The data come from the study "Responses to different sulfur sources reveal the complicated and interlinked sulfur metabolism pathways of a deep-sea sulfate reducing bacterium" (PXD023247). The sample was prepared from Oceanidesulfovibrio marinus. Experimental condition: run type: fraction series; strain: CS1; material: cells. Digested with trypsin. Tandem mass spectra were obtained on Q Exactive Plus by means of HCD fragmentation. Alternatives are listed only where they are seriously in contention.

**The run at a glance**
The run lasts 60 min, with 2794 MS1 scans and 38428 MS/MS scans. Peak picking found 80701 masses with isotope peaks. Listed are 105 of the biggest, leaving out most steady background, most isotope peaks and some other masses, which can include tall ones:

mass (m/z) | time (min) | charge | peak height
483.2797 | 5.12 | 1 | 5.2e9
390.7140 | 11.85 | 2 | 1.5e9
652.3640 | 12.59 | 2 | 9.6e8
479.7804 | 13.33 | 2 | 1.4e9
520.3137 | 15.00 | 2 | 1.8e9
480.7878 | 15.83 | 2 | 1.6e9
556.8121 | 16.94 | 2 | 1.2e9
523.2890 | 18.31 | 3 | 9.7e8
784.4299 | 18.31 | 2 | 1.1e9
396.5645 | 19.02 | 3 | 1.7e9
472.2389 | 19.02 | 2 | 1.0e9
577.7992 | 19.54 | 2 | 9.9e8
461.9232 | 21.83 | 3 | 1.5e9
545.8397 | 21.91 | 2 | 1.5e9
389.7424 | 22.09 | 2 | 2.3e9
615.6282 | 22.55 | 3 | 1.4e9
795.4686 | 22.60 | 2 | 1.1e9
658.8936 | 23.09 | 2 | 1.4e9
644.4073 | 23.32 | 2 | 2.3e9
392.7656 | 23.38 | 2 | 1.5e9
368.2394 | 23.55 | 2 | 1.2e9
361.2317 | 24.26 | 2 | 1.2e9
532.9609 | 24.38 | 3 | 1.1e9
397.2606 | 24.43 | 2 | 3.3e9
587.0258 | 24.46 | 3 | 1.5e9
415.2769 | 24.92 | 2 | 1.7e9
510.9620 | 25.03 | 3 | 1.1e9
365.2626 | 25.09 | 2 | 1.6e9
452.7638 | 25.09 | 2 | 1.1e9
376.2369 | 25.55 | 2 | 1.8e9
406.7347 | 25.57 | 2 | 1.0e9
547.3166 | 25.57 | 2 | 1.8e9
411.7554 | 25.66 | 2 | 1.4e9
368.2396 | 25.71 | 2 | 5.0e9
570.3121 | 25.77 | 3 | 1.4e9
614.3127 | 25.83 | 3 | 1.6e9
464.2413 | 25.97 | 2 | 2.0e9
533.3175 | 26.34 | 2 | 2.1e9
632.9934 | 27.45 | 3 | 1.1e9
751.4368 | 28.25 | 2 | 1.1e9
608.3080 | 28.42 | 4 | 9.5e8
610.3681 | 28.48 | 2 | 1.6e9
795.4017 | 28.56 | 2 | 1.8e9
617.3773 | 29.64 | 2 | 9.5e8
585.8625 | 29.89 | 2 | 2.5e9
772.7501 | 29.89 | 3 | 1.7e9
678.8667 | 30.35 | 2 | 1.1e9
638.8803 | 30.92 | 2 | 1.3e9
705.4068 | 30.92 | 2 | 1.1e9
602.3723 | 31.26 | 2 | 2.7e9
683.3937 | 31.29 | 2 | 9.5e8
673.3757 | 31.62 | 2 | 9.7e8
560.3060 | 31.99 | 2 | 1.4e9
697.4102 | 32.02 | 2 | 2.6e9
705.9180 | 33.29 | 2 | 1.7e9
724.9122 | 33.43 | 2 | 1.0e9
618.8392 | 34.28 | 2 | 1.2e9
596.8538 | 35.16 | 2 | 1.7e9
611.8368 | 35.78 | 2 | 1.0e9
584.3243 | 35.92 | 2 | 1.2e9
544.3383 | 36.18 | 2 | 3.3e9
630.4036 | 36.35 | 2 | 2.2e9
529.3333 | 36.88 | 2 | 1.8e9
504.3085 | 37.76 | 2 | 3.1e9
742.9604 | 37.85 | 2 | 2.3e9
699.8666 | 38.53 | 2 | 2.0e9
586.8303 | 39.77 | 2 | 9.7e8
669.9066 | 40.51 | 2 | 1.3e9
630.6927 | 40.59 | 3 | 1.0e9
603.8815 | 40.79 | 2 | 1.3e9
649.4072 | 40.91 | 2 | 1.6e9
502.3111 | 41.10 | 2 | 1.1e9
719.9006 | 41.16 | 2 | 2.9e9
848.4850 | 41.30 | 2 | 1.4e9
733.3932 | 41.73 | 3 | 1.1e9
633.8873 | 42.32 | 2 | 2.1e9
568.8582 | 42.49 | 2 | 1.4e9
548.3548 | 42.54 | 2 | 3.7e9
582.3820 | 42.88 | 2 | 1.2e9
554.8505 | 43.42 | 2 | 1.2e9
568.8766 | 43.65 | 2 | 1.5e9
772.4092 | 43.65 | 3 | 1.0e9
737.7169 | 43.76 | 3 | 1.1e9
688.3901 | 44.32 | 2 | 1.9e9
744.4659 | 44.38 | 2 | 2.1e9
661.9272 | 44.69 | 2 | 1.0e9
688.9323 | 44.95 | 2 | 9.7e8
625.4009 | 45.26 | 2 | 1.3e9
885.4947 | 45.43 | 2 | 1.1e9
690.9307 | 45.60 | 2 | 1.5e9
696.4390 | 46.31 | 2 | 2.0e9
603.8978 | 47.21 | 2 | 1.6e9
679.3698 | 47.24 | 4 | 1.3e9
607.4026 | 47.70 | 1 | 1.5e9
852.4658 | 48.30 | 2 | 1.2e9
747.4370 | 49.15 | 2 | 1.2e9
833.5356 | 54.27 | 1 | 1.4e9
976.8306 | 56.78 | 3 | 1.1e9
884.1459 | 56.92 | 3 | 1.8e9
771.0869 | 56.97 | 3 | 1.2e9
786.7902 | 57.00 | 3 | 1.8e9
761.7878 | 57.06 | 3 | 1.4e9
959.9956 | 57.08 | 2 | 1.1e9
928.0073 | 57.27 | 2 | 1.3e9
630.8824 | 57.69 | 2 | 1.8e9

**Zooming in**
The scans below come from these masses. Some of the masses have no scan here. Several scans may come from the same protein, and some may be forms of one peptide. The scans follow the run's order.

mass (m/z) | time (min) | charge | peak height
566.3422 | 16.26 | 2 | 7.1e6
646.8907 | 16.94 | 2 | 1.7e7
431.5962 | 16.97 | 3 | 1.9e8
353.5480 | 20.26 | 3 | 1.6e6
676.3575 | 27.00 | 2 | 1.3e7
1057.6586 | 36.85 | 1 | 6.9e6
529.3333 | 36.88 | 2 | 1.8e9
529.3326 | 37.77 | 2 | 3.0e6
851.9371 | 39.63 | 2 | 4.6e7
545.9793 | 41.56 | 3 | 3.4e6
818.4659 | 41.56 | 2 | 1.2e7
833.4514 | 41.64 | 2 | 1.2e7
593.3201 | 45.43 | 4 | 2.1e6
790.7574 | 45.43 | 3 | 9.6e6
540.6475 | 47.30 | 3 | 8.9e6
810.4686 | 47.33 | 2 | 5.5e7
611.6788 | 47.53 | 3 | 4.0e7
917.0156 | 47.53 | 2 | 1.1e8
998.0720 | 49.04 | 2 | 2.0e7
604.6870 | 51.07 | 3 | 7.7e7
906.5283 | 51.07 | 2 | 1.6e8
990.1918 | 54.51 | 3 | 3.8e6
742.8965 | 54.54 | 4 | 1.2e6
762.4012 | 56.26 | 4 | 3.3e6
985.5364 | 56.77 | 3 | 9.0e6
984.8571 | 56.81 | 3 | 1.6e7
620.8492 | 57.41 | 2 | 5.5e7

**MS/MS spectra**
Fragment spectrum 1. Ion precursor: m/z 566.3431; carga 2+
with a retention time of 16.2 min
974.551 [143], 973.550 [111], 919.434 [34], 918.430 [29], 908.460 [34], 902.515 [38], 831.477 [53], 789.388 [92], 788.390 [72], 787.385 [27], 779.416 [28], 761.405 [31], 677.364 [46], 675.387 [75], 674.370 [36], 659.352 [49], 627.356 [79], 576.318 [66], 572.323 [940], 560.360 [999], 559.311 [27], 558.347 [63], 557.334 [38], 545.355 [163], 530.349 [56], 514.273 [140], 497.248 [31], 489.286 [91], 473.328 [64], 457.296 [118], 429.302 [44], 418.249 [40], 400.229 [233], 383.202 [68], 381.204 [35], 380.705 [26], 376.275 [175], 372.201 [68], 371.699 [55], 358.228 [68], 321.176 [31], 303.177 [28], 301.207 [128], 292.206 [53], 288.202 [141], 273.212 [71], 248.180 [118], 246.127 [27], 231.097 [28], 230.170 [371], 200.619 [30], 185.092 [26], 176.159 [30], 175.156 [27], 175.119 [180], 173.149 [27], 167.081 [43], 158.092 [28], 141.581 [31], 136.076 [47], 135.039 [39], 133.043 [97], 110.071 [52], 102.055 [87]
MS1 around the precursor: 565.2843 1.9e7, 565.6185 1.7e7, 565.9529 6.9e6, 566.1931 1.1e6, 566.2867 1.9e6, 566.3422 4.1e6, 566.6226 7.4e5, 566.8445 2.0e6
Fragment annotation:
y1 +K[+229.1629]	376.275
y3 +PS	560.360
y4 +D	675.387
y6 +GV	831.477
b1 +[+229.1629]-A	301.207
b2 +G	358.228
b3 +V	457.296
b4 +D	572.323
a1	273.212
a3	429.302
prec-18^2+	557.334
internal-PS-18	167.081
internal-PS	185.092
whole tag	230.170
Candidate: [+229.1629]-AGVDPSK[+229.1629] 95%

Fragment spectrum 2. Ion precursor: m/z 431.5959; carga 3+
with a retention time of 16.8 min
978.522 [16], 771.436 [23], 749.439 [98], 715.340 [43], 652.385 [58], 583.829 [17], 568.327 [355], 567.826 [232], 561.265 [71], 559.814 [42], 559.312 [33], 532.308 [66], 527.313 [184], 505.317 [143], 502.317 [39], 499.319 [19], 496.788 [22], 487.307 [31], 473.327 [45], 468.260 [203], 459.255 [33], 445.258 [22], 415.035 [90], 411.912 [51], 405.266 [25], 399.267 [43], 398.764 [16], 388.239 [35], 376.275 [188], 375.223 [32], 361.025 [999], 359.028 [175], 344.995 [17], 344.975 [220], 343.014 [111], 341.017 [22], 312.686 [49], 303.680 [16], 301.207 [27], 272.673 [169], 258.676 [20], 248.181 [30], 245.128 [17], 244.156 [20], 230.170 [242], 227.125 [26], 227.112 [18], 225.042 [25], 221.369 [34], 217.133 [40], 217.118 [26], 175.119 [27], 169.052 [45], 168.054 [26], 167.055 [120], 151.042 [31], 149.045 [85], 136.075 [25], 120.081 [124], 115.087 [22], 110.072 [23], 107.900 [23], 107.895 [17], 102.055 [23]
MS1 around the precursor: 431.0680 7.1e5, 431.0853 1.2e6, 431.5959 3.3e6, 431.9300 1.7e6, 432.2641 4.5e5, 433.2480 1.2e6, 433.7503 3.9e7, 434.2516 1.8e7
Fragment annotation:
y1 +K[+229.1629]	376.275
y2 +E	505.317
y3 +F	652.385
y4 +P	749.439
y4^2+	375.223
y6^2+ +SR	496.788
b1 +[+229.1629]-A	301.207
b2 +S	388.239
b3^2+ +R	272.673
b6^2+ +PFE	459.255
y2-18	487.307
y2-18^2+	244.156
b3-17	527.313
b4-17^2+	312.686
b5-17	771.436
imm. E	102.055
imm. F	120.081
whole tag	230.170
Candidate: [+229.1629]-ASRPFEK[+229.1629] 99%

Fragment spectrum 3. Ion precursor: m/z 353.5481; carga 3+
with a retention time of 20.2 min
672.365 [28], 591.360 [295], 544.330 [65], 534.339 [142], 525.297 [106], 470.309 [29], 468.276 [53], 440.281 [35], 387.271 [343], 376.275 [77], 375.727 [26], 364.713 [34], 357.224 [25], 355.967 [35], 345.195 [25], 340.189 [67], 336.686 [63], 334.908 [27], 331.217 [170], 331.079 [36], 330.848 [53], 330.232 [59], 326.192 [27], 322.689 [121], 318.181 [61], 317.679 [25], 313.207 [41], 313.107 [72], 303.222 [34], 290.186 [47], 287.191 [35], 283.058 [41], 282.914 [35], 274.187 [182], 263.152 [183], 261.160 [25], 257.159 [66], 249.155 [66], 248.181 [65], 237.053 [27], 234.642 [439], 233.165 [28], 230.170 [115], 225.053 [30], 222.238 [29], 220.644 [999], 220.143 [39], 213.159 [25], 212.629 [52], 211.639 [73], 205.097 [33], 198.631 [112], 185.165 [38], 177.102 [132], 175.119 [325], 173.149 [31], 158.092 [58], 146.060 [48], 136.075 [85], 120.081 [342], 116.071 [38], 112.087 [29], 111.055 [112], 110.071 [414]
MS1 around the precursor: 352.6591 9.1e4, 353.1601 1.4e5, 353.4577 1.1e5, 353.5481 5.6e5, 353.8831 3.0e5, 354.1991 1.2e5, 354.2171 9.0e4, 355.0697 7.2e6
Fragment annotation:
y1 +R	175.119
y2 +V	274.187
y3 +L	387.271
y4 +F	534.339
y5 +G	591.360
y6^2+ +H	364.713
b1 +[+229.1629]-T	331.217
b2 +H	468.276
b2^2+	234.642
b3 +G	525.297
b3^2+	263.152
b4 +F	672.365
b4^2+	336.686
y1-17	158.092
y2-17	257.159
a1	303.222
a2	440.281
internal-GF-28	177.102
internal-LV-28	185.165
internal-GF	205.097
internal-LV	213.159
internal-FL-28	233.165
internal-FL	261.160
internal-GFL	318.181
imm. H	110.071
imm. R-17	112.087
imm. F	120.081
whole tag	230.170
Candidate: [+229.1629]-THGFLVR 99%

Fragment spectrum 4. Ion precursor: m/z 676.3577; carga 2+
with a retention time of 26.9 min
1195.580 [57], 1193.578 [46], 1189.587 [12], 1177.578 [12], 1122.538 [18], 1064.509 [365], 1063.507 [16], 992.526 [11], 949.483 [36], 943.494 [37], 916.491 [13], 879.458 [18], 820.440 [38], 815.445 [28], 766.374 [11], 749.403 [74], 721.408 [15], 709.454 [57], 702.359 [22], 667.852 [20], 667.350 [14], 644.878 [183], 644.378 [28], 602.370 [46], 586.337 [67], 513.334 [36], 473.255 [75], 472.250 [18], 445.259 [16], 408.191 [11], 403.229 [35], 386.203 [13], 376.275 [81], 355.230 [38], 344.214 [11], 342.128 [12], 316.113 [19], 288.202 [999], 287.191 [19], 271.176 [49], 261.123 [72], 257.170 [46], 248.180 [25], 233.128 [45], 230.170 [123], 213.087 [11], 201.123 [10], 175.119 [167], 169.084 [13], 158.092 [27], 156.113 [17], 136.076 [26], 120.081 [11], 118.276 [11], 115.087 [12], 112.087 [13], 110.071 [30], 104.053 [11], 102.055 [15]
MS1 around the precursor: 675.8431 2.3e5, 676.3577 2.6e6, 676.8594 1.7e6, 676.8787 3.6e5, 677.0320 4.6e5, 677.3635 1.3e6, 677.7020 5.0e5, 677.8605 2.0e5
Fragment annotation:
y1 +R	175.119
y2 +L	288.202
y3 +D	403.229
y6 +YAE	766.374
y7 +L	879.458
b1 +[+229.1629]-G	287.191
b2 +G	344.214
b3 +E	473.255
b4 +L	586.337
b5 +Y	749.403
b6 +A	820.440
b7 +E	949.483
b8 +D	1064.509
y1-17	158.092
y2-17	271.176
y3-17	386.203
a3	445.259
a5	721.408
prec-18^2+	667.350
internal-AED	316.113
imm. E	102.055
imm. R-17	112.087
imm. Y	136.076
whole tag	230.170
prec-18^2+ M+1	667.852
Candidate: [+229.1629]-GGELYAEDLR 99%

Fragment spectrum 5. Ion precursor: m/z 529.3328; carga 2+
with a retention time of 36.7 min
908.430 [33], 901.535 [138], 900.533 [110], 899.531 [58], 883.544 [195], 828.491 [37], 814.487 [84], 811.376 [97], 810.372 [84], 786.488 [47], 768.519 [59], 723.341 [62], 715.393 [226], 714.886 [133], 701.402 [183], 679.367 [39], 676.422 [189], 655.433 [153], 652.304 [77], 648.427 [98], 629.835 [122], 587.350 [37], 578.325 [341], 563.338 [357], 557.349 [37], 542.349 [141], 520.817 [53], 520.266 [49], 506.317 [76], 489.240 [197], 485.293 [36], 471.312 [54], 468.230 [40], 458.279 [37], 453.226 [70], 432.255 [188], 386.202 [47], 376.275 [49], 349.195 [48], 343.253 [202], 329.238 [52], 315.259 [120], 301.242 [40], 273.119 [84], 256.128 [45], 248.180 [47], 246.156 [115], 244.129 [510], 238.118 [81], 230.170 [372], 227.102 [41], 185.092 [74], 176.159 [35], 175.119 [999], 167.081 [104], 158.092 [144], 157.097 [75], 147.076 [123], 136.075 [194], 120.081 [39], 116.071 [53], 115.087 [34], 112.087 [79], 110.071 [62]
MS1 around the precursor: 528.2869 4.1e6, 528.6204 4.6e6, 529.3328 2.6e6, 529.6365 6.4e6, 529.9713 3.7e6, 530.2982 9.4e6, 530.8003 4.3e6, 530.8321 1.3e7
Fragment annotation:
y1 +R	175.119
y5	587.350
b1 +[+229.1629]-I	343.253
b2 +Q	471.312
b3 +A	542.349
b4 +I	655.433
b5 +L	768.519
b6 +D	883.544
y1-17	158.092
y2-17	273.119
y3-17	386.202
a1	315.259
prec-17^2+	520.817
imm. R-17	112.087
whole tag	230.170
Candidate: [+229.1629]-IQAILDR 99%
Looks chimeric with: [+229.1629]-LYGIPSAYGGEAR (3+), giving y2 246.156, y5 489.240, b2 506.317, b3 563.338, y6 652.304, b4 676.422, y7 723.341, y8 810.372

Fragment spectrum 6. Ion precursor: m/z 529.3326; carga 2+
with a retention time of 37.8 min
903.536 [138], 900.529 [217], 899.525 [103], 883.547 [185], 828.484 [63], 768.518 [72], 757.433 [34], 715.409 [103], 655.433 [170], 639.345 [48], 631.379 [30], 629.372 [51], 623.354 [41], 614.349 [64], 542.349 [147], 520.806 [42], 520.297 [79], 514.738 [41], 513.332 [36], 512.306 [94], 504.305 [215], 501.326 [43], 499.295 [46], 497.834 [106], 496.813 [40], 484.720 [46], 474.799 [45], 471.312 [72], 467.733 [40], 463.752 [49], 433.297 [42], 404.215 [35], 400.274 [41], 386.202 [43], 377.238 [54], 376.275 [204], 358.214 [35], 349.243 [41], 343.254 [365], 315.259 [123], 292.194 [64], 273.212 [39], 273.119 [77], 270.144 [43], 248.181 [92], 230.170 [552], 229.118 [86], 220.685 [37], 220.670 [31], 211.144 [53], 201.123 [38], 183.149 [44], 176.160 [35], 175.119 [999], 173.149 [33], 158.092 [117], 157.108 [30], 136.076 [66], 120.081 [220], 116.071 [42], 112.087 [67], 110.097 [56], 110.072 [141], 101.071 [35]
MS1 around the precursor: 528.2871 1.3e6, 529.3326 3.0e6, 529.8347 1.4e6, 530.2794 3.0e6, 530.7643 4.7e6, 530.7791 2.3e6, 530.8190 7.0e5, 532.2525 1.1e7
The same precursor as scan 5. The peaks in common include that scan's b1, b2, b3, b4, b5, b6 and y1.
Fragment annotation:
y1 +R	175.119
y6	715.409
b1 +[+229.1629]-I	343.254
b2 +Q	471.312
b3 +A	542.349
b4 +I	655.433
b5 +L	768.518
b6 +D	883.547
y1-18	157.108
y1-17	158.092
y2-17	273.119
y3-17	386.202
a1	315.259
imm. Q	101.071
imm. R-17	112.087
whole tag	230.170
Candidate: [+229.1629]-IQAILDR 99%

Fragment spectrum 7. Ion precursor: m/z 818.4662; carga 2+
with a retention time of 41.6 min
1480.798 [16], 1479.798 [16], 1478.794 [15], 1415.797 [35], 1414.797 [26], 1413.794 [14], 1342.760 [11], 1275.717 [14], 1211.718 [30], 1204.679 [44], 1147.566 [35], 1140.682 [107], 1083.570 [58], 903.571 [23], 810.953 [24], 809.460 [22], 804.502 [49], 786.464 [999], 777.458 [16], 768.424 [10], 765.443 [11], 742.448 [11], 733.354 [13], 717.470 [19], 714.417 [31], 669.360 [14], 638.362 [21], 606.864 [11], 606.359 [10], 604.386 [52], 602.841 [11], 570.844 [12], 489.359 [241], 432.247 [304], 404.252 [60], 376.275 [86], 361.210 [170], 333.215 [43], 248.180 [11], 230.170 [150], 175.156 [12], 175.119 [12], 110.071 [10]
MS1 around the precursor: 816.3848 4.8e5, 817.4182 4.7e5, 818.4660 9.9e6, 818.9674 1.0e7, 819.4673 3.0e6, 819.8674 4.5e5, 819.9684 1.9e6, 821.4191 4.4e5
Fragment annotation:
y1 +K[+229.1629]	376.275
y2 +L	489.359
y3 +D	604.386
y4 +I	717.470
y5 +S	804.502
y6 +V	903.571
y9 +PGM[+15.9949]	1204.679
y9^2+	602.841
y10 +A	1275.717
y10^2+	638.362
b1 +[+229.1629]-M	361.210
b2 +A	432.247
b5 +PGM[+15.9949]	733.354
b9	1147.566
y9-64	1140.682
y9-64^2+	570.844
y10-64	1211.718
y10-64^2+	606.359
b5-64	669.360
b6-64	768.424
b9-64	1083.570
a1	333.215
a2	404.252
prec-64^2+	786.464
prec-18^2+	809.460
whole tag	230.170
y10-64^2+ M+1	606.864
Candidate: [+229.1629]-MAPGM[+15.9949]VSIDLK[+229.1629] 85%; else [+229.1629]-MAP[+15.9949]GMVSIDLK[+229.1629] 15%

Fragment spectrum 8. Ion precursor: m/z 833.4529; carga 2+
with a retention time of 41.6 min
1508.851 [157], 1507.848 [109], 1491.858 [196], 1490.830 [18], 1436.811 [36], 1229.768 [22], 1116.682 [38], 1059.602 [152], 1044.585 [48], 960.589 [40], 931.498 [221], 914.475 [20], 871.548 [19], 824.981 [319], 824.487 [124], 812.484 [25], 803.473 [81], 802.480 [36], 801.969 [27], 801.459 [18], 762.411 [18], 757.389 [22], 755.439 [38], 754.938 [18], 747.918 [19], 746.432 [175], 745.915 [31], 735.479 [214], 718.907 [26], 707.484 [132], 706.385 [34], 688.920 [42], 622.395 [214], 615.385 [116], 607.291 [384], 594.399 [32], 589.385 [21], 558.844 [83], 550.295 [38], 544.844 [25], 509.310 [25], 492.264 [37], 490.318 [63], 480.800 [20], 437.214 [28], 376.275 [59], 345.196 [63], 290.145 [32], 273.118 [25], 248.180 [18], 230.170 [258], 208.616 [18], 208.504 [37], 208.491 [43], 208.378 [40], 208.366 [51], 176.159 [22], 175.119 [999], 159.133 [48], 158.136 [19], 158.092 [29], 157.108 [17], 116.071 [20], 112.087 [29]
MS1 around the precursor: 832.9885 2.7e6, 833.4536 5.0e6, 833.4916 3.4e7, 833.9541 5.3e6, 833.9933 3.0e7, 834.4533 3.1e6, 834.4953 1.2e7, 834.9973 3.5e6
Fragment annotation:
y1 +K[+229.1629]	376.275
y2 +N	490.318
y3 +V	589.385
y7	1059.602
b1 +[+229.1629]-D	345.196
b2 +F	492.264
b3 +D	607.291
whole tag	230.170
Candidate: [+229.1629]-DFDPEPFVNK[+229.1629] 90%

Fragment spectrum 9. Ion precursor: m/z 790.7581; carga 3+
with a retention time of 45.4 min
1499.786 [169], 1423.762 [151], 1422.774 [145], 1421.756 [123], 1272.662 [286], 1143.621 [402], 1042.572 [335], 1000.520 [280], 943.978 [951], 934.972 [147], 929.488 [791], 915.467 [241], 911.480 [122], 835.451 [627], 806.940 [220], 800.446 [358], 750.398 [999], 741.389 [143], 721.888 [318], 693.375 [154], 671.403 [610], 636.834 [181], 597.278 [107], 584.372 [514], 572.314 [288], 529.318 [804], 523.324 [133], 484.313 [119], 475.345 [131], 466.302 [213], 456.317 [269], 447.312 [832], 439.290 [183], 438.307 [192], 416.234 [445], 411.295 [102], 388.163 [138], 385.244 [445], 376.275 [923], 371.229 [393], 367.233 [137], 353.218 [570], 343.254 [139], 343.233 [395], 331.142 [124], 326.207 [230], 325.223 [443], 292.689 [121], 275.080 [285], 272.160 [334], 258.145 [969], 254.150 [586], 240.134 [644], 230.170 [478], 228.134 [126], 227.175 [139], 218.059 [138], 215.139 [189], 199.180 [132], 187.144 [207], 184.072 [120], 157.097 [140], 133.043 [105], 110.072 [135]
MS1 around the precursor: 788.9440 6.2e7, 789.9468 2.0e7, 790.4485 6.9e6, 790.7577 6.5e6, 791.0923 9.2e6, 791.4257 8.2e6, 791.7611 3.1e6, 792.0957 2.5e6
Fragment annotation:
y1 +K[+229.1629]	376.275
y2 +A	447.312
y3 +H	584.372
y3^2+	292.689
y4 +S	671.403
y5 +E	800.446
y6 +E	929.488
y7 +I	1042.572
y8 +T	1143.621
y8^2+	572.314
y9 +E	1272.662
y9^2+	636.834
y10^2+ +L	693.375
y11^2+ +G	721.888
y12 +G	1499.786
y12^2+	750.398
y13^2+ +L	806.940
y14^2+ +G	835.451
y15^2+ +C[+57.0215]	915.467
y16^2+ +G	943.978
y17^2+ +L	1000.520
b2 +VG	157.097
b3 +T	258.145
b4 +L	371.229
b5 +L	484.313
y6-18	911.480
y12-18^2+	741.389
y16-18^2+	934.972
b3-18	240.134
b4-18	353.218
b5-18	466.302
b6-18	523.324
b15-18	1423.762
a4	343.233
a5	456.317
internal-TL-28	187.144
internal-LL-28	199.180
internal-TL	215.139
internal-GC[+57.0215]	218.059
internal-LL	227.175
internal-GLG	228.134
internal-GTL-18	254.150
internal-GTL	272.160
internal-GC[+57.0215]G	275.080
internal-LGC[+57.0215]	331.142
internal-GTLL	385.244
internal-LGC[+57.0215]G	388.163
imm. H	110.072
imm. C(cam)	133.043
whole tag	230.170
Candidate: VGTLLGC[+57.0215]GLGGLETIEESHAK[+229.1629] 99%

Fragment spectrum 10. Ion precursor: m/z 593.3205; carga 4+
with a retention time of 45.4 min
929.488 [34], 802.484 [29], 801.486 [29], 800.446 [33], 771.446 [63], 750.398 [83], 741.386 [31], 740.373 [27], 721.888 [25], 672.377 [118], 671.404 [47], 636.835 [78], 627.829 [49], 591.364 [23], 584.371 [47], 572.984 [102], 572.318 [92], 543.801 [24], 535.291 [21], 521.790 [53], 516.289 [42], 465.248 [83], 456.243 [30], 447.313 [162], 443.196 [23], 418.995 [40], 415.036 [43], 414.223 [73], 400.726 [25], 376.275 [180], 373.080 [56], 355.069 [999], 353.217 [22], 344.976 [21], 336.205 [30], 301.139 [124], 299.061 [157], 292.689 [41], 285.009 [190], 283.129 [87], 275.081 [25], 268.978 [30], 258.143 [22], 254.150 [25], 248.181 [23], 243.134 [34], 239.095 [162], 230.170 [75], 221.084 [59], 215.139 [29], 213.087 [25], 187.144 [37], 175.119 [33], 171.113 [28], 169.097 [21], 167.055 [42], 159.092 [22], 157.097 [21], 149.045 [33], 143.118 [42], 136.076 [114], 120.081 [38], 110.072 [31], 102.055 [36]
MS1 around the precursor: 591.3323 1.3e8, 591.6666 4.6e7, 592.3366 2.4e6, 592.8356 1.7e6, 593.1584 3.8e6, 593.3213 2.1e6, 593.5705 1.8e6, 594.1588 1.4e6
The same neutral mass as scan 9, in a different charge state and at about the same time. The peaks in common include scan 9's y3^2+, y4, y5, y6, y8^2+, y9^2+, y11^2+ and y12^2+.
Fragment annotation:
y1 +K[+229.1629]	376.275
y2 +A	447.313
y3 +H	584.371
y3^2+	292.689
y4 +S	671.404
y4^2+	336.205
y5 +E	800.446
y5^2+	400.726
y6 +E	929.488
y6^2+	465.248
y7^2+ +I	521.790
y8^2+ +T	572.318
y9^2+ +E	636.835
y11^2+ +GL	721.888
y12^2+ +G	750.398
b2 +VG	157.097
b3 +T	258.143
y6-18^2+	456.243
y9-18^2+	627.829
y12-18^2+	741.386
b4-18	353.217
b8-18	740.373
internal-GC[+57.0215]G	275.081
imm. E	102.055
imm. H	110.072
whole tag	230.170
Candidate: VGTLLGC[+57.0215]GLGGLETIEESHAK[+229.1629] 99%

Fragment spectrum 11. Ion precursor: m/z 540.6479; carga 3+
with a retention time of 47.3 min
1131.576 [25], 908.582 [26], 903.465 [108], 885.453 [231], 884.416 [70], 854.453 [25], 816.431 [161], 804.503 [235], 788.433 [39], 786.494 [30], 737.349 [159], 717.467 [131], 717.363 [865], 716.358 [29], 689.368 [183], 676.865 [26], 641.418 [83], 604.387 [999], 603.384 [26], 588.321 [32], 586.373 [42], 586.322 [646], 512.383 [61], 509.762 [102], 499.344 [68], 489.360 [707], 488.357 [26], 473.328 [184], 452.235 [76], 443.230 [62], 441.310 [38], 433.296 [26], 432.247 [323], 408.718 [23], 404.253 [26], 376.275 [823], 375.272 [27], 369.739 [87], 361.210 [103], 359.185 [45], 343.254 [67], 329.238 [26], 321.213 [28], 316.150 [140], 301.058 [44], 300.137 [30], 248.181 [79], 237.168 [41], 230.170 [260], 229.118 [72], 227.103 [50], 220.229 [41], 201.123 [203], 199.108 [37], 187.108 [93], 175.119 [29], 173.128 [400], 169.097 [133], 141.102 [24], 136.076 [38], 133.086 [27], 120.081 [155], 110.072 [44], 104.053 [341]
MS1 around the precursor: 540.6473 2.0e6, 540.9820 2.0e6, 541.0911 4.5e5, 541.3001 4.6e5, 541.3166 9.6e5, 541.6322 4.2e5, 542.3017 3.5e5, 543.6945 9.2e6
Against scan 7, the neutral mass is about 16.00 Da lighter. The peaks in common include scan 7's b1, b2, y1, y2, y3, y4 and y5. Moved by the same mass: scan 7's b5 to 717.363, b9 to 1131.576.
Fragment annotation:
y1 +K[+229.1629]	376.275
y2 +L	489.360
y3 +D	604.387
y4 +I	717.467
y5 +S	804.503
b1 +[+229.1629]-M	361.210
b2 +A	432.247
b4 +PG	586.322
b5 +M	717.363
b6 +V	816.431
b7 +S	903.465
b9 +ID	1131.576
y3-18	586.373
y5-18	786.494
b7-18	885.453
a2	404.253
a5	689.368
a6	788.433
internal-AP-28	141.102
internal-AP	169.097
internal-SI-28	173.128
internal-VS	187.108
internal-SI	201.123
internal-ID	229.118
internal-SID	316.150
imm. M	104.053
whole tag	230.170
Candidate: [+229.1629]-MAPGMVSIDLK[+229.1629] 99%

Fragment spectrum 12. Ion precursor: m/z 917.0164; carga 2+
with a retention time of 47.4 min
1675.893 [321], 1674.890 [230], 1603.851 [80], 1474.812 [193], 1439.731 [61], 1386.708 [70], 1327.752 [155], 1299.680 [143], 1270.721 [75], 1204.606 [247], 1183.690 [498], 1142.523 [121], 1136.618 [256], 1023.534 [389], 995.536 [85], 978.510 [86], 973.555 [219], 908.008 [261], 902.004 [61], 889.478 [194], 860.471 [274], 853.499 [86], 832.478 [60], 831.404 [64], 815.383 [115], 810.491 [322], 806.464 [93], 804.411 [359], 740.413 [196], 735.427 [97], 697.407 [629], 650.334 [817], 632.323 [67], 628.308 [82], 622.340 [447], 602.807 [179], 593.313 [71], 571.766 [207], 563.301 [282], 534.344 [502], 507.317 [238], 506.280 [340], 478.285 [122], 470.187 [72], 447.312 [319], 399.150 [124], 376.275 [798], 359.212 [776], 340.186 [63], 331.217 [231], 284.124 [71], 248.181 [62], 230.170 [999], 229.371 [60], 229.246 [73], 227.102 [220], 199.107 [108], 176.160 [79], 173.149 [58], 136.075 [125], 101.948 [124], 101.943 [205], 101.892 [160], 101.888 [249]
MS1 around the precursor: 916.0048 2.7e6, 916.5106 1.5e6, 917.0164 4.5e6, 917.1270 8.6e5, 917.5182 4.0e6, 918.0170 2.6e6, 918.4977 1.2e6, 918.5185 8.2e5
Fragment annotation:
y1 +K[+229.1629]	376.275
y2 +A	447.312
y3 +S	534.344
y4 +Y	697.407
y5 +I	810.491
y6 +Y	973.555
y8 +PL	1183.690
y9 +S	1270.721
y10 +G	1327.752
y11 +F	1474.812
b1 +[+229.1629]-E	359.212
b2 +F	506.280
b3 +G	563.301
b4 +S	650.334
b6 +PL	860.471
b7 +Y	1023.534
b8 +I	1136.618
b9 +Y	1299.680
b10 +S	1386.708
b4-18	632.323
b11-18	1439.731
a1	331.217
a2	478.285
a4	622.340
a6	832.478
a7	995.536
prec-18^2+	908.008
imm. Y	136.075
whole tag	230.170
Candidate: [+229.1629]-EFGSPLYIYSAK[+229.1629] 99%

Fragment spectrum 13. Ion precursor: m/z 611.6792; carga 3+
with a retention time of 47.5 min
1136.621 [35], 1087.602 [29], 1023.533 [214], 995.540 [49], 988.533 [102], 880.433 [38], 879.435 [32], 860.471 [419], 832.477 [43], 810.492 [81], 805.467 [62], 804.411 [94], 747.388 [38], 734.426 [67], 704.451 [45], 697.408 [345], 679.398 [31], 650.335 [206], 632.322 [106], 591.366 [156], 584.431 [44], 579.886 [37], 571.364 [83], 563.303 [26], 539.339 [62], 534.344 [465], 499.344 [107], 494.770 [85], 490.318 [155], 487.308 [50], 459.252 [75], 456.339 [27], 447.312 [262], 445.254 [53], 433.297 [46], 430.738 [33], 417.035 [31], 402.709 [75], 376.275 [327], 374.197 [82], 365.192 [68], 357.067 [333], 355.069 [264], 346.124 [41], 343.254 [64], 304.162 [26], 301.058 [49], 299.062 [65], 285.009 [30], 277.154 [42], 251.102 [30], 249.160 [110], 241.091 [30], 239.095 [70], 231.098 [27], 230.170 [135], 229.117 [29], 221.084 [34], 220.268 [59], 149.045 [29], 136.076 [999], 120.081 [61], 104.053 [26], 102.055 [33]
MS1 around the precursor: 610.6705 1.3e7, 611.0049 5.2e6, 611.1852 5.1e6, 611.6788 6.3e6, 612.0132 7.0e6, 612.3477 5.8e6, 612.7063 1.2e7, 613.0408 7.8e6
The same neutral mass as scan 12, in a different charge state and at about the same time. Recurring here: that scan's b6, b7, b8, y1, y2, y3, y4 and y5.
Fragment annotation:
y1 +K[+229.1629]	376.275
y2 +A	447.312
y3 +S	534.344
y4 +Y	697.408
y5 +I	810.492
b3 +[+229.1629]-EFG	563.303
b4 +S	650.335
b5 +P	747.388
b6 +L	860.471
b7 +Y	1023.533
b8 +I	1136.621
y4-18	679.398
b4-18	632.322
a6	832.477
a7	995.540
internal-LY-28	249.160
internal-YS	251.102
internal-LY	277.154
imm. E	102.055
imm. F	120.081
imm. Y	136.076
whole tag	230.170
Candidate: [+229.1629]-EFGSPLYIYSAK[+229.1629] 99%

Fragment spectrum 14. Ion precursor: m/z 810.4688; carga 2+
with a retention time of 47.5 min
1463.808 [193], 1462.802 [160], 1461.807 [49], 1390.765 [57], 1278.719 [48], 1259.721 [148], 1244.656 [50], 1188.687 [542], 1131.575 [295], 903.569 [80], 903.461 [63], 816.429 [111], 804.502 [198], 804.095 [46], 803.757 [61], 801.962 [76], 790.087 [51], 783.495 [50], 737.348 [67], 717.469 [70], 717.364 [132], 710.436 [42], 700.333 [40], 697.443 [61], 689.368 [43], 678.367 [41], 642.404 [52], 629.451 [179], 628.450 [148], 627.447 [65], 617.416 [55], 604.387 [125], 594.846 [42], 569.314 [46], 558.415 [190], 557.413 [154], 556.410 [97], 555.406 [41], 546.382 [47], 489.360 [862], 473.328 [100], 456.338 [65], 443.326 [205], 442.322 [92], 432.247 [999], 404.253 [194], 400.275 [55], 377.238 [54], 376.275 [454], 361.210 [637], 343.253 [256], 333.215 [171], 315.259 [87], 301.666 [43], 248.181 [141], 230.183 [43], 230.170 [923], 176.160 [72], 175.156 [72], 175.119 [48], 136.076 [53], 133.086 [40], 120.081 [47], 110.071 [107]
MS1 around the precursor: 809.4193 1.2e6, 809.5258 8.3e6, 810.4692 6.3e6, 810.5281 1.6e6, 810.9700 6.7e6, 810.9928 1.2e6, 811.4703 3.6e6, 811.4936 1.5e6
Same neutral mass as scan 11, at another charge and at about the same time. Shared peaks include that scan's b6, b7, b9, y1, y2, y3, y4 and y5.
Fragment annotation:
y1 +K[+229.1629]	376.275
y2 +L	489.360
y3 +D	604.387
y4 +I	717.469
y5 +S	804.502
y6 +V	903.569
y9 +PGM	1188.687
y9^2+	594.846
y10 +A	1259.721
b1 +[+229.1629]-M	361.210
b2 +A	432.247
b5 +PGM	717.364
b6 +V	816.429
b7 +S	903.461
b9 +ID	1131.575
b10 +L	1244.656
a1	333.215
a2	404.253
a5	689.368
whole tag	230.170
Candidate: [+229.1629]-MAPGMVSIDLK[+229.1629] 99%

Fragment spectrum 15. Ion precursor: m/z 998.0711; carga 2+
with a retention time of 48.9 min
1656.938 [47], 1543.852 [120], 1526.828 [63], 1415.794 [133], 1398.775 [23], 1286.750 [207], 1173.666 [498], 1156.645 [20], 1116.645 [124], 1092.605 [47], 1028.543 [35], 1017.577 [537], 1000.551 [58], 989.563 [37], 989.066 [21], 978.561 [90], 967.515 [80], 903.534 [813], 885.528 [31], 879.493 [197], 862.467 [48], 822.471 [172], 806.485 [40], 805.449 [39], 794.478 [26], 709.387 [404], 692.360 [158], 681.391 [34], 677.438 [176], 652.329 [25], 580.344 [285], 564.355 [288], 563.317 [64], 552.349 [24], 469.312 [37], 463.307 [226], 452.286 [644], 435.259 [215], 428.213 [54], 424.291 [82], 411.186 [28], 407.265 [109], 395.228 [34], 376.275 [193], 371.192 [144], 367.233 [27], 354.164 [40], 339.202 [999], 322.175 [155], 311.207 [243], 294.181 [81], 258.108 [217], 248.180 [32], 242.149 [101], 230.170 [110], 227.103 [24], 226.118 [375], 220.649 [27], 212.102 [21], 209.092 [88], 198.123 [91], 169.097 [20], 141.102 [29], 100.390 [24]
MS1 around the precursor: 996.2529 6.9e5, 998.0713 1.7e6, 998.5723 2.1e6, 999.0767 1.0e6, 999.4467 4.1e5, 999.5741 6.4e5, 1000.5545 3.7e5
Fragment annotation: none made
Candidate: not identified

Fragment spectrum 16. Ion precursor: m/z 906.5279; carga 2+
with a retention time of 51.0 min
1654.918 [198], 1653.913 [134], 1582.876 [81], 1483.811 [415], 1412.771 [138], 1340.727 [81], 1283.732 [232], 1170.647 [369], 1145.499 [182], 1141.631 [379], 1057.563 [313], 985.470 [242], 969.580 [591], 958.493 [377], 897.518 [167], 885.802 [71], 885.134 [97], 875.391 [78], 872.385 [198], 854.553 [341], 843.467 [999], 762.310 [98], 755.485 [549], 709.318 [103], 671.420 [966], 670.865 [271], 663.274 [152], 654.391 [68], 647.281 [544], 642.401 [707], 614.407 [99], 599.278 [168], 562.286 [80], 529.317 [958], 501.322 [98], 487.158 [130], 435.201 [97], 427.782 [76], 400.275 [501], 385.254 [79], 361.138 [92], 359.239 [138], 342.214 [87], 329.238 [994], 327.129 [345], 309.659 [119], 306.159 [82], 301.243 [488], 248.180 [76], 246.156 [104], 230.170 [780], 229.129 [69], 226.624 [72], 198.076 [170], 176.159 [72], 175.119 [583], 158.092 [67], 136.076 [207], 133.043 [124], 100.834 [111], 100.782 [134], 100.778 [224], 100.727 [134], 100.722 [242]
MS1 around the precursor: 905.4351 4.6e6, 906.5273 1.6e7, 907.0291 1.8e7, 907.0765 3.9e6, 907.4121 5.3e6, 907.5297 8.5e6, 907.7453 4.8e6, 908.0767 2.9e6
Fragment annotation:
y1 +R	175.119
y2 +A	246.156
y3 +L	359.239
y6 +QAI	671.420
y8 +GD	843.467
y9 +D	958.493
y10 +V	1057.563
y11 +L	1170.647
y12 +I	1283.732
y13 +E	1412.771
y14 +A	1483.811
b1 +[+229.1629]-V	329.238
b2 +A	400.275
b3 +E	529.317
b4 +I	642.401
b5 +L	755.485
b6 +V	854.553
b7 +D	969.580
b9 +GD	1141.631
b11 +QA	1340.727
y1-17	158.092
y2-17	229.129
y3-17	342.214
y6-17	654.391
a1	301.243
a3	501.322
a4	614.407
prec-18^2+	897.518
whole tag	230.170
Candidate: [+229.1629]-VAEILVDGDQAILAR 99%
Looks chimeric with: [+229.1629]-TAC[+57.0215]M[+15.9949]YIC[+57.0215]PNDLM[+15.9949]ILDPDEMR (3+), giving y2 306.159, y3 435.201, b3 562.286, y5 647.281, b4 709.318, y6 762.310, b5 872.385, y7 875.391, b6 985.470, b7 1145.499

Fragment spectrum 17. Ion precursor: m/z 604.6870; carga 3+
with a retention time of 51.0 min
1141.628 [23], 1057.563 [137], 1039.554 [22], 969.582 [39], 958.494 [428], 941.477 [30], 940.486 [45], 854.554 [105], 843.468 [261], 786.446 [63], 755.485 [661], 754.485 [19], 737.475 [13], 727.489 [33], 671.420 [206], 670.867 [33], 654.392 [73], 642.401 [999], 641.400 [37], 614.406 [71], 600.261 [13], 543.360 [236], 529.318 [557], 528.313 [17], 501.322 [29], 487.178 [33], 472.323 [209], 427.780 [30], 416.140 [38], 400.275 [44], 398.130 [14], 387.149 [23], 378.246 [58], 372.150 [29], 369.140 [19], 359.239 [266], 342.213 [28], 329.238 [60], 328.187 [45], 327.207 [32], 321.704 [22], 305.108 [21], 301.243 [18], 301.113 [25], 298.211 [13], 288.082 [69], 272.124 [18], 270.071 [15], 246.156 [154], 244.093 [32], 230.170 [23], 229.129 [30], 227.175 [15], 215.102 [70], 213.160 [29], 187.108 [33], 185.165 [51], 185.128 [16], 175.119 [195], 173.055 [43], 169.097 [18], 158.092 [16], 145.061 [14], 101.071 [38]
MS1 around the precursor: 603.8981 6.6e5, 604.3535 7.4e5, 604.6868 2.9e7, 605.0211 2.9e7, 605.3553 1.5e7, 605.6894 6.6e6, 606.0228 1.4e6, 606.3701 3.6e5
The same neutral mass as scan 16, in a different charge state and at about the same time. Shared peaks include that scan's b9, y1, y2, y3, y6, y8, y9 and y10.
Fragment annotation:
y1 +R	175.119
y2 +A	246.156
y3 +L	359.239
y4 +I	472.323
y5 +A	543.360
y6 +Q	671.420
y7 +D	786.446
y8 +G	843.468
y9 +D	958.494
y10 +V	1057.563
b1 +[+229.1629]-V	329.238
b2 +A	400.275
b3 +E	529.318
b4 +I	642.401
b5 +L	755.485
b6 +V	854.554
b7 +D	969.582
b9 +GD	1141.628
y1-17	158.092
y2-17	229.129
y3-17	342.213
y6-17	654.392
y9-18	940.486
y10-18	1039.554
b5-18	737.475
a1	301.243
a3	501.322
a4	614.406
a5	727.489
internal-DG-28	145.061
internal-DG	173.055
internal-AI	185.128
internal-LV-28	185.165
internal-VD-28	187.108
internal-LV	213.160
internal-VD	215.102
internal-IL	227.175
internal-DQ	244.093
internal-VDG	272.124
internal-DGD	288.082
internal-AIL	298.211
internal-GDQ	301.113
internal-LVD	328.187
internal-GDQA	372.150
internal-VDGD	387.149
internal-DGDQ	416.140
imm. Q	101.071
whole tag	230.170
Candidate: [+229.1629]-VAEILVDGDQAILAR 99%

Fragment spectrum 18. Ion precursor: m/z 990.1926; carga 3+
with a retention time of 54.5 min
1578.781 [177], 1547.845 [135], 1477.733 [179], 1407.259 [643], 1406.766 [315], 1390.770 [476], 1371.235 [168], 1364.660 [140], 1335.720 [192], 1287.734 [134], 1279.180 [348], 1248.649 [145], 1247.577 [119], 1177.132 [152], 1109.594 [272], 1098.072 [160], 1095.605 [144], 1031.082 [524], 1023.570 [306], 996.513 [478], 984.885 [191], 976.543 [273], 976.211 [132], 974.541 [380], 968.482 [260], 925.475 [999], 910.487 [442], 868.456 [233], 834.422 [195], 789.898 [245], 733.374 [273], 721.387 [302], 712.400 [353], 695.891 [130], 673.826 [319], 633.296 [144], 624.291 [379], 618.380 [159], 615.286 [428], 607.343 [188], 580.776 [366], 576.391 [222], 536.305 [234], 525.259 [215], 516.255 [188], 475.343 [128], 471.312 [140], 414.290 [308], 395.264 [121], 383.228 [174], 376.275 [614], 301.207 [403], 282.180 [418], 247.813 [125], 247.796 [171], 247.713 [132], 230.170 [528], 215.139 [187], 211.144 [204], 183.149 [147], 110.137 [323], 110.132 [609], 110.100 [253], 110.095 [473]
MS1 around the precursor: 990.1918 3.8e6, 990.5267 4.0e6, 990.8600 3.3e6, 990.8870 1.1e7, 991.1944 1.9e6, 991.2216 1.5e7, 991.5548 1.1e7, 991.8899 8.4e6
Fragment annotation:
y1 +K[+229.1629]	376.275
y2 +C[+57.0215]	536.305
y3 +A	607.343
y4 +N	721.387
y5 +F	868.456
y6 +G	925.475
y7 +A	996.513
y8 +I	1109.594
y11 +PLA	1390.770
y11^2+	695.891
b1 +[+229.1629]-A	301.207
b5	733.374
b6 +T	834.422
b12	1364.660
b13 +I	1477.733
b14 +T	1578.781
b11-18	1247.577
internal-PLA	282.180
internal-TPLA	383.228
internal-PLAI	395.264
whole tag	230.170
Candidate: [+229.1629]-ADAM[+15.9949]VTGGTESVITPLAIAGFNAC[+57.0215]K[+229.1629] 99%
Looks chimeric with: [+229.1629]-ALGFYEIPFRPYPGVEETVTVK[+229.1629] (3+), giving b2 414.290, b3 471.312, y2 475.343, y3 576.391, b4 618.380, b6 910.487, b7 1023.570, y10 1287.734, y12 1547.845

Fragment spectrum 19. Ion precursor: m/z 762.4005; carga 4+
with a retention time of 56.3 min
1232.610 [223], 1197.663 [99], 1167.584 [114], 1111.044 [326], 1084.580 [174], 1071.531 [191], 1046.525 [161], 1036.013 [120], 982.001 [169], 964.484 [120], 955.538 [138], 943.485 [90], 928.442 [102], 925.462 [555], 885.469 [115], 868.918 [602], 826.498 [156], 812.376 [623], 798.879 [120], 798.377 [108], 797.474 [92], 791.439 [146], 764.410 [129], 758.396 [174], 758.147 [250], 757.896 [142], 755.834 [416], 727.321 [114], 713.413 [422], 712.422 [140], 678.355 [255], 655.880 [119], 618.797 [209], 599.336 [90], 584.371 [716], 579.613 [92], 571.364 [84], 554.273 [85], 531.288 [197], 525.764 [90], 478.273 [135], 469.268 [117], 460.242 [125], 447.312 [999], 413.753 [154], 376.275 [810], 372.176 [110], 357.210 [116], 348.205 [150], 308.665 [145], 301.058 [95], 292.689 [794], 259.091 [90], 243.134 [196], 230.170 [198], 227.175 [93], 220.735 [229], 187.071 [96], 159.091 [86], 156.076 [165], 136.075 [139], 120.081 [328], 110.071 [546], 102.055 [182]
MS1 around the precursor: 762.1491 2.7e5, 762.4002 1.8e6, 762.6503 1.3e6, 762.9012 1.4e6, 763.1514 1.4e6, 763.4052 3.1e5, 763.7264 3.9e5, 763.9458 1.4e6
Fragment annotation:
y1 +K[+229.1629]	376.275
y2 +A	447.312
y3 +H	584.371
y3^2+	292.689
y4 +E	713.413
y4^2+	357.210
y5 +L	826.498
y5^2+	413.753
y6 +E	955.538
y6^2+	478.273
y7 +E	1084.580
y8 +L	1197.663
y8^2+	599.336
y9^2+ +L	655.880
y10^2+ +L	712.422
y12^2+ +GI	797.474
b3^2+ +[+229.1629]-DRD	308.665
b6^2+ +GFV	460.242
b7^2+ +M	525.764
b8^2+ +G	554.273
b9^2+ +E	618.797
b11^2+ +GC[+57.0215]	727.321
b12^2+ +G	755.834
b13^2+ +I	812.376
b14^2+ +L	868.918
b15^2+ +L	925.462
b16^2+ +L	982.001
b17^2+ +E	1046.525
b18^2+ +E	1111.044
b19^2+ +L	1167.584
y4-18^2+	348.205
y6-18^2+	469.268
prec-18^4+	757.896
prec-17^4+	758.147
internal-GE	187.071
internal-IL	227.175
internal-LE	243.134
internal-EE	259.091
internal-LEE	372.176
imm. E	102.055
imm. H	110.071
imm. F	120.081
whole tag	230.170
prec-17^4+ M+1	758.396
Candidate: [+229.1629]-DRDGFVMGEGC[+57.0215]GILLLEELEHAK[+229.1629] 99%

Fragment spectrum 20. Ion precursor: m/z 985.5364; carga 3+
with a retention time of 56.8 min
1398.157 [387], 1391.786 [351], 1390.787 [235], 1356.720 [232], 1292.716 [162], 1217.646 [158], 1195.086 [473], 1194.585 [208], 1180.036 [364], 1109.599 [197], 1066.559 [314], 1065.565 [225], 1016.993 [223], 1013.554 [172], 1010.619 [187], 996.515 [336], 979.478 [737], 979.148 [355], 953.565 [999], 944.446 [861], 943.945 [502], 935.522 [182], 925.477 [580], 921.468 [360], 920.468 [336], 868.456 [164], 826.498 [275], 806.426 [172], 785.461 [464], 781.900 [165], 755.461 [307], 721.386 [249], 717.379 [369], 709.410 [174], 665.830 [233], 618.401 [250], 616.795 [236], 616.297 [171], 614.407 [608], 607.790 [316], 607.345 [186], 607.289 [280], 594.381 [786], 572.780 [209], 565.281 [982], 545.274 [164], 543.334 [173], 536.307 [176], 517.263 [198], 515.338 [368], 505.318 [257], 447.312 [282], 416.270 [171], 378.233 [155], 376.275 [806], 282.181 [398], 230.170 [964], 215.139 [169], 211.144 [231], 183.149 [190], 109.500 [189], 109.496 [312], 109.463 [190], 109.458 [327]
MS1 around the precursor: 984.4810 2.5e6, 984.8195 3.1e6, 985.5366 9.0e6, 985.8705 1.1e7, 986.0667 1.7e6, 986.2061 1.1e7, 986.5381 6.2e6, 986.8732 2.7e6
Fragment annotation:
y1 +K[+229.1629]	376.275
y2 +C[+57.0215]	536.307
y3 +A	607.345
y4 +N	721.386
y5 +F	868.456
y6 +G	925.477
y7 +A	996.515
y8 +I	1109.599
b5	717.379
whole tag	230.170
Candidate: [+229.1629]-ADAMVTGGTESVITPLAIAGFNAC[+57.0215]K[+229.1629] isolated at M+2 90%

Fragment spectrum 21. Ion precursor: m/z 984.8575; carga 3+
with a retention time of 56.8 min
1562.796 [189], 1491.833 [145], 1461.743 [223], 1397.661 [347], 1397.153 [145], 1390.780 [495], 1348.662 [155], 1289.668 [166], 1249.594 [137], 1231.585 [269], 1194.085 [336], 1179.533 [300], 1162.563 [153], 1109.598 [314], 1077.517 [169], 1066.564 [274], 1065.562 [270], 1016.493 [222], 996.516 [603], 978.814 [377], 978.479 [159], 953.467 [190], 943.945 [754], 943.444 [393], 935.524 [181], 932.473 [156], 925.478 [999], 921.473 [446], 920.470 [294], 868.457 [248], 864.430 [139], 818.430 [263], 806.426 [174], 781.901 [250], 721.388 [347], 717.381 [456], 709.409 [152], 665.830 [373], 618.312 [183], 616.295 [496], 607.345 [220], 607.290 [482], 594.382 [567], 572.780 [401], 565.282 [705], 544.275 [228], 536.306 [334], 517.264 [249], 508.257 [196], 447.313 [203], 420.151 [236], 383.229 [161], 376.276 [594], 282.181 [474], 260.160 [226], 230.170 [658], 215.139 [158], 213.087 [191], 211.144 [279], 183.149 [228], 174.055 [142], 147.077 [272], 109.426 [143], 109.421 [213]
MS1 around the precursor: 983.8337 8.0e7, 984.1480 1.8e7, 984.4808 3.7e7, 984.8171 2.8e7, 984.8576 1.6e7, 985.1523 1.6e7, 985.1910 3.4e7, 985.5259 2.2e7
Against scan 18, the neutral mass is about 16.01 Da lighter. The peaks in common include that scan's y2, y3, y4, y5, y6, y7, y8 and y11. Moved by the same mass: scan 18's b5 to 717.381, b6 to 818.430, b12 to 1348.662, b13 to 1461.743, b14 to 1562.796.
Fragment annotation:
y1 +K[+229.1629]	376.276
y2 +C[+57.0215]	536.306
y3 +A	607.345
y4 +N	721.388
y5 +F	868.457
y6 +G	925.478
y7 +A	996.516
y8 +I	1109.598
y11 +PLA	1390.780
y12 +T	1491.833
b4	618.312
b5 +V	717.381
b6 +T	818.430
b8 +GG	932.473
b10 +TE	1162.563
b11 +S	1249.594
b12 +V	1348.662
b13 +I	1461.743
b14 +T	1562.796
b11-18	1231.585
internal-PLA	282.181
internal-TPLA	383.229
whole tag	230.170
Candidate: [+229.1629]-ADAMVTGGTESVITPLAIAGFNAC[+57.0215]K[+229.1629] 99%

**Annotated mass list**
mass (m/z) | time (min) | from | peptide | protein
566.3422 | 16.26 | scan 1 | [+229.1629]-AGVDPSK[+229.1629] | lysA
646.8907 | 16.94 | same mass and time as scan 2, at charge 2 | [+229.1629]-ASRPFEK[+229.1629] | fabF
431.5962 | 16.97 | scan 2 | [+229.1629]-ASRPFEK[+229.1629] | fabF
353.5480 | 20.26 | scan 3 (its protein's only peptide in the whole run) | [+229.1629]-THGFLVR | rpmH (rests on one peptide)
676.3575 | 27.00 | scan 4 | [+229.1629]-GGELYAEDLR | lysA
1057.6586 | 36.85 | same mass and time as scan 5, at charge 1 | [+229.1629]-IQAILDR | DUF465 domain-containing protein (A0A6P1ZIU7)
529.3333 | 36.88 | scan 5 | [+229.1629]-IQAILDR | DUF465 domain-containing protein (A0A6P1ZIU7)
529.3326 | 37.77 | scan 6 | [+229.1629]-IQAILDR | DUF465 domain-containing protein (A0A6P1ZIU7)
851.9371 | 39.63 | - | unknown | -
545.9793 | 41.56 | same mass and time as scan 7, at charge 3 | [+229.1629]-MAPGM[+15.9949]VSIDLK[+229.1629] (site uncertain) | fabF
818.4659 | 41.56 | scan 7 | [+229.1629]-MAPGM[+15.9949]VSIDLK[+229.1629] (site uncertain) | fabF
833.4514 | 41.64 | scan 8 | [+229.1629]-DFDPEPFVNK[+229.1629] | fabF
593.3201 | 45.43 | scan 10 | VGTLLGC[+57.0215]GLGGLETIEESHAK[+229.1629] | fabF
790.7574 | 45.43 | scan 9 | VGTLLGC[+57.0215]GLGGLETIEESHAK[+229.1629] | fabF
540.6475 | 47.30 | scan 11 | [+229.1629]-MAPGMVSIDLK[+229.1629] | fabF
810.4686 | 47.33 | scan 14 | [+229.1629]-MAPGMVSIDLK[+229.1629] | fabF
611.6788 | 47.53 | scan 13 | [+229.1629]-EFGSPLYIYSAK[+229.1629] | lysA
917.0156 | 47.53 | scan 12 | [+229.1629]-EFGSPLYIYSAK[+229.1629] | lysA
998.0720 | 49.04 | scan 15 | unknown | -
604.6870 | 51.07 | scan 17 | [+229.1629]-VAEILVDGDQAILAR | lysA
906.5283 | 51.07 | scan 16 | [+229.1629]-VAEILVDGDQAILAR | lysA
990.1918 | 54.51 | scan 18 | [+229.1629]-ADAM[+15.9949]VTGGTESVITPLAIAGFNAC[+57.0215]K[+229.1629] | fabF
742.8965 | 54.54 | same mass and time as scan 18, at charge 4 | [+229.1629]-ADAM[+15.9949]VTGGTESVITPLAIAGFNAC[+57.0215]K[+229.1629] | fabF
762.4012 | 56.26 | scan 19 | [+229.1629]-DRDGFVMGEGC[+57.0215]GILLLEELEHAK[+229.1629] | fabF
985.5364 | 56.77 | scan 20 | [+229.1629]-ADAMVTGGTESVITPLAIAGFNAC[+57.0215]K[+229.1629] isolated at M+2 | fabF
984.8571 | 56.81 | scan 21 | [+229.1629]-ADAMVTGGTESVITPLAIAGFNAC[+57.0215]K[+229.1629] | fabF
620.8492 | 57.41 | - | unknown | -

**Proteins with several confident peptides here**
- Scans 1, 4, 12, 13, 16 and 17: 4 peptides of Diaminopimelate decarboxylase (lysA, A0ABX6NBZ9). These scans cover residues 8-17, 24-35, 92-98 and 385-399 of its 418 residues.
- Scans 2, 7, 8, 9, 10, 11, 14, 18, 19, 20 and 21: 6 peptides of 3-oxoacyl-[acyl-carrier-protein] synthase 2 (fabF, A0ABX6NFX6). These scans cover residues 55-64, 100-120, 141-151, 182-206 and 218-247 of its 413 residues.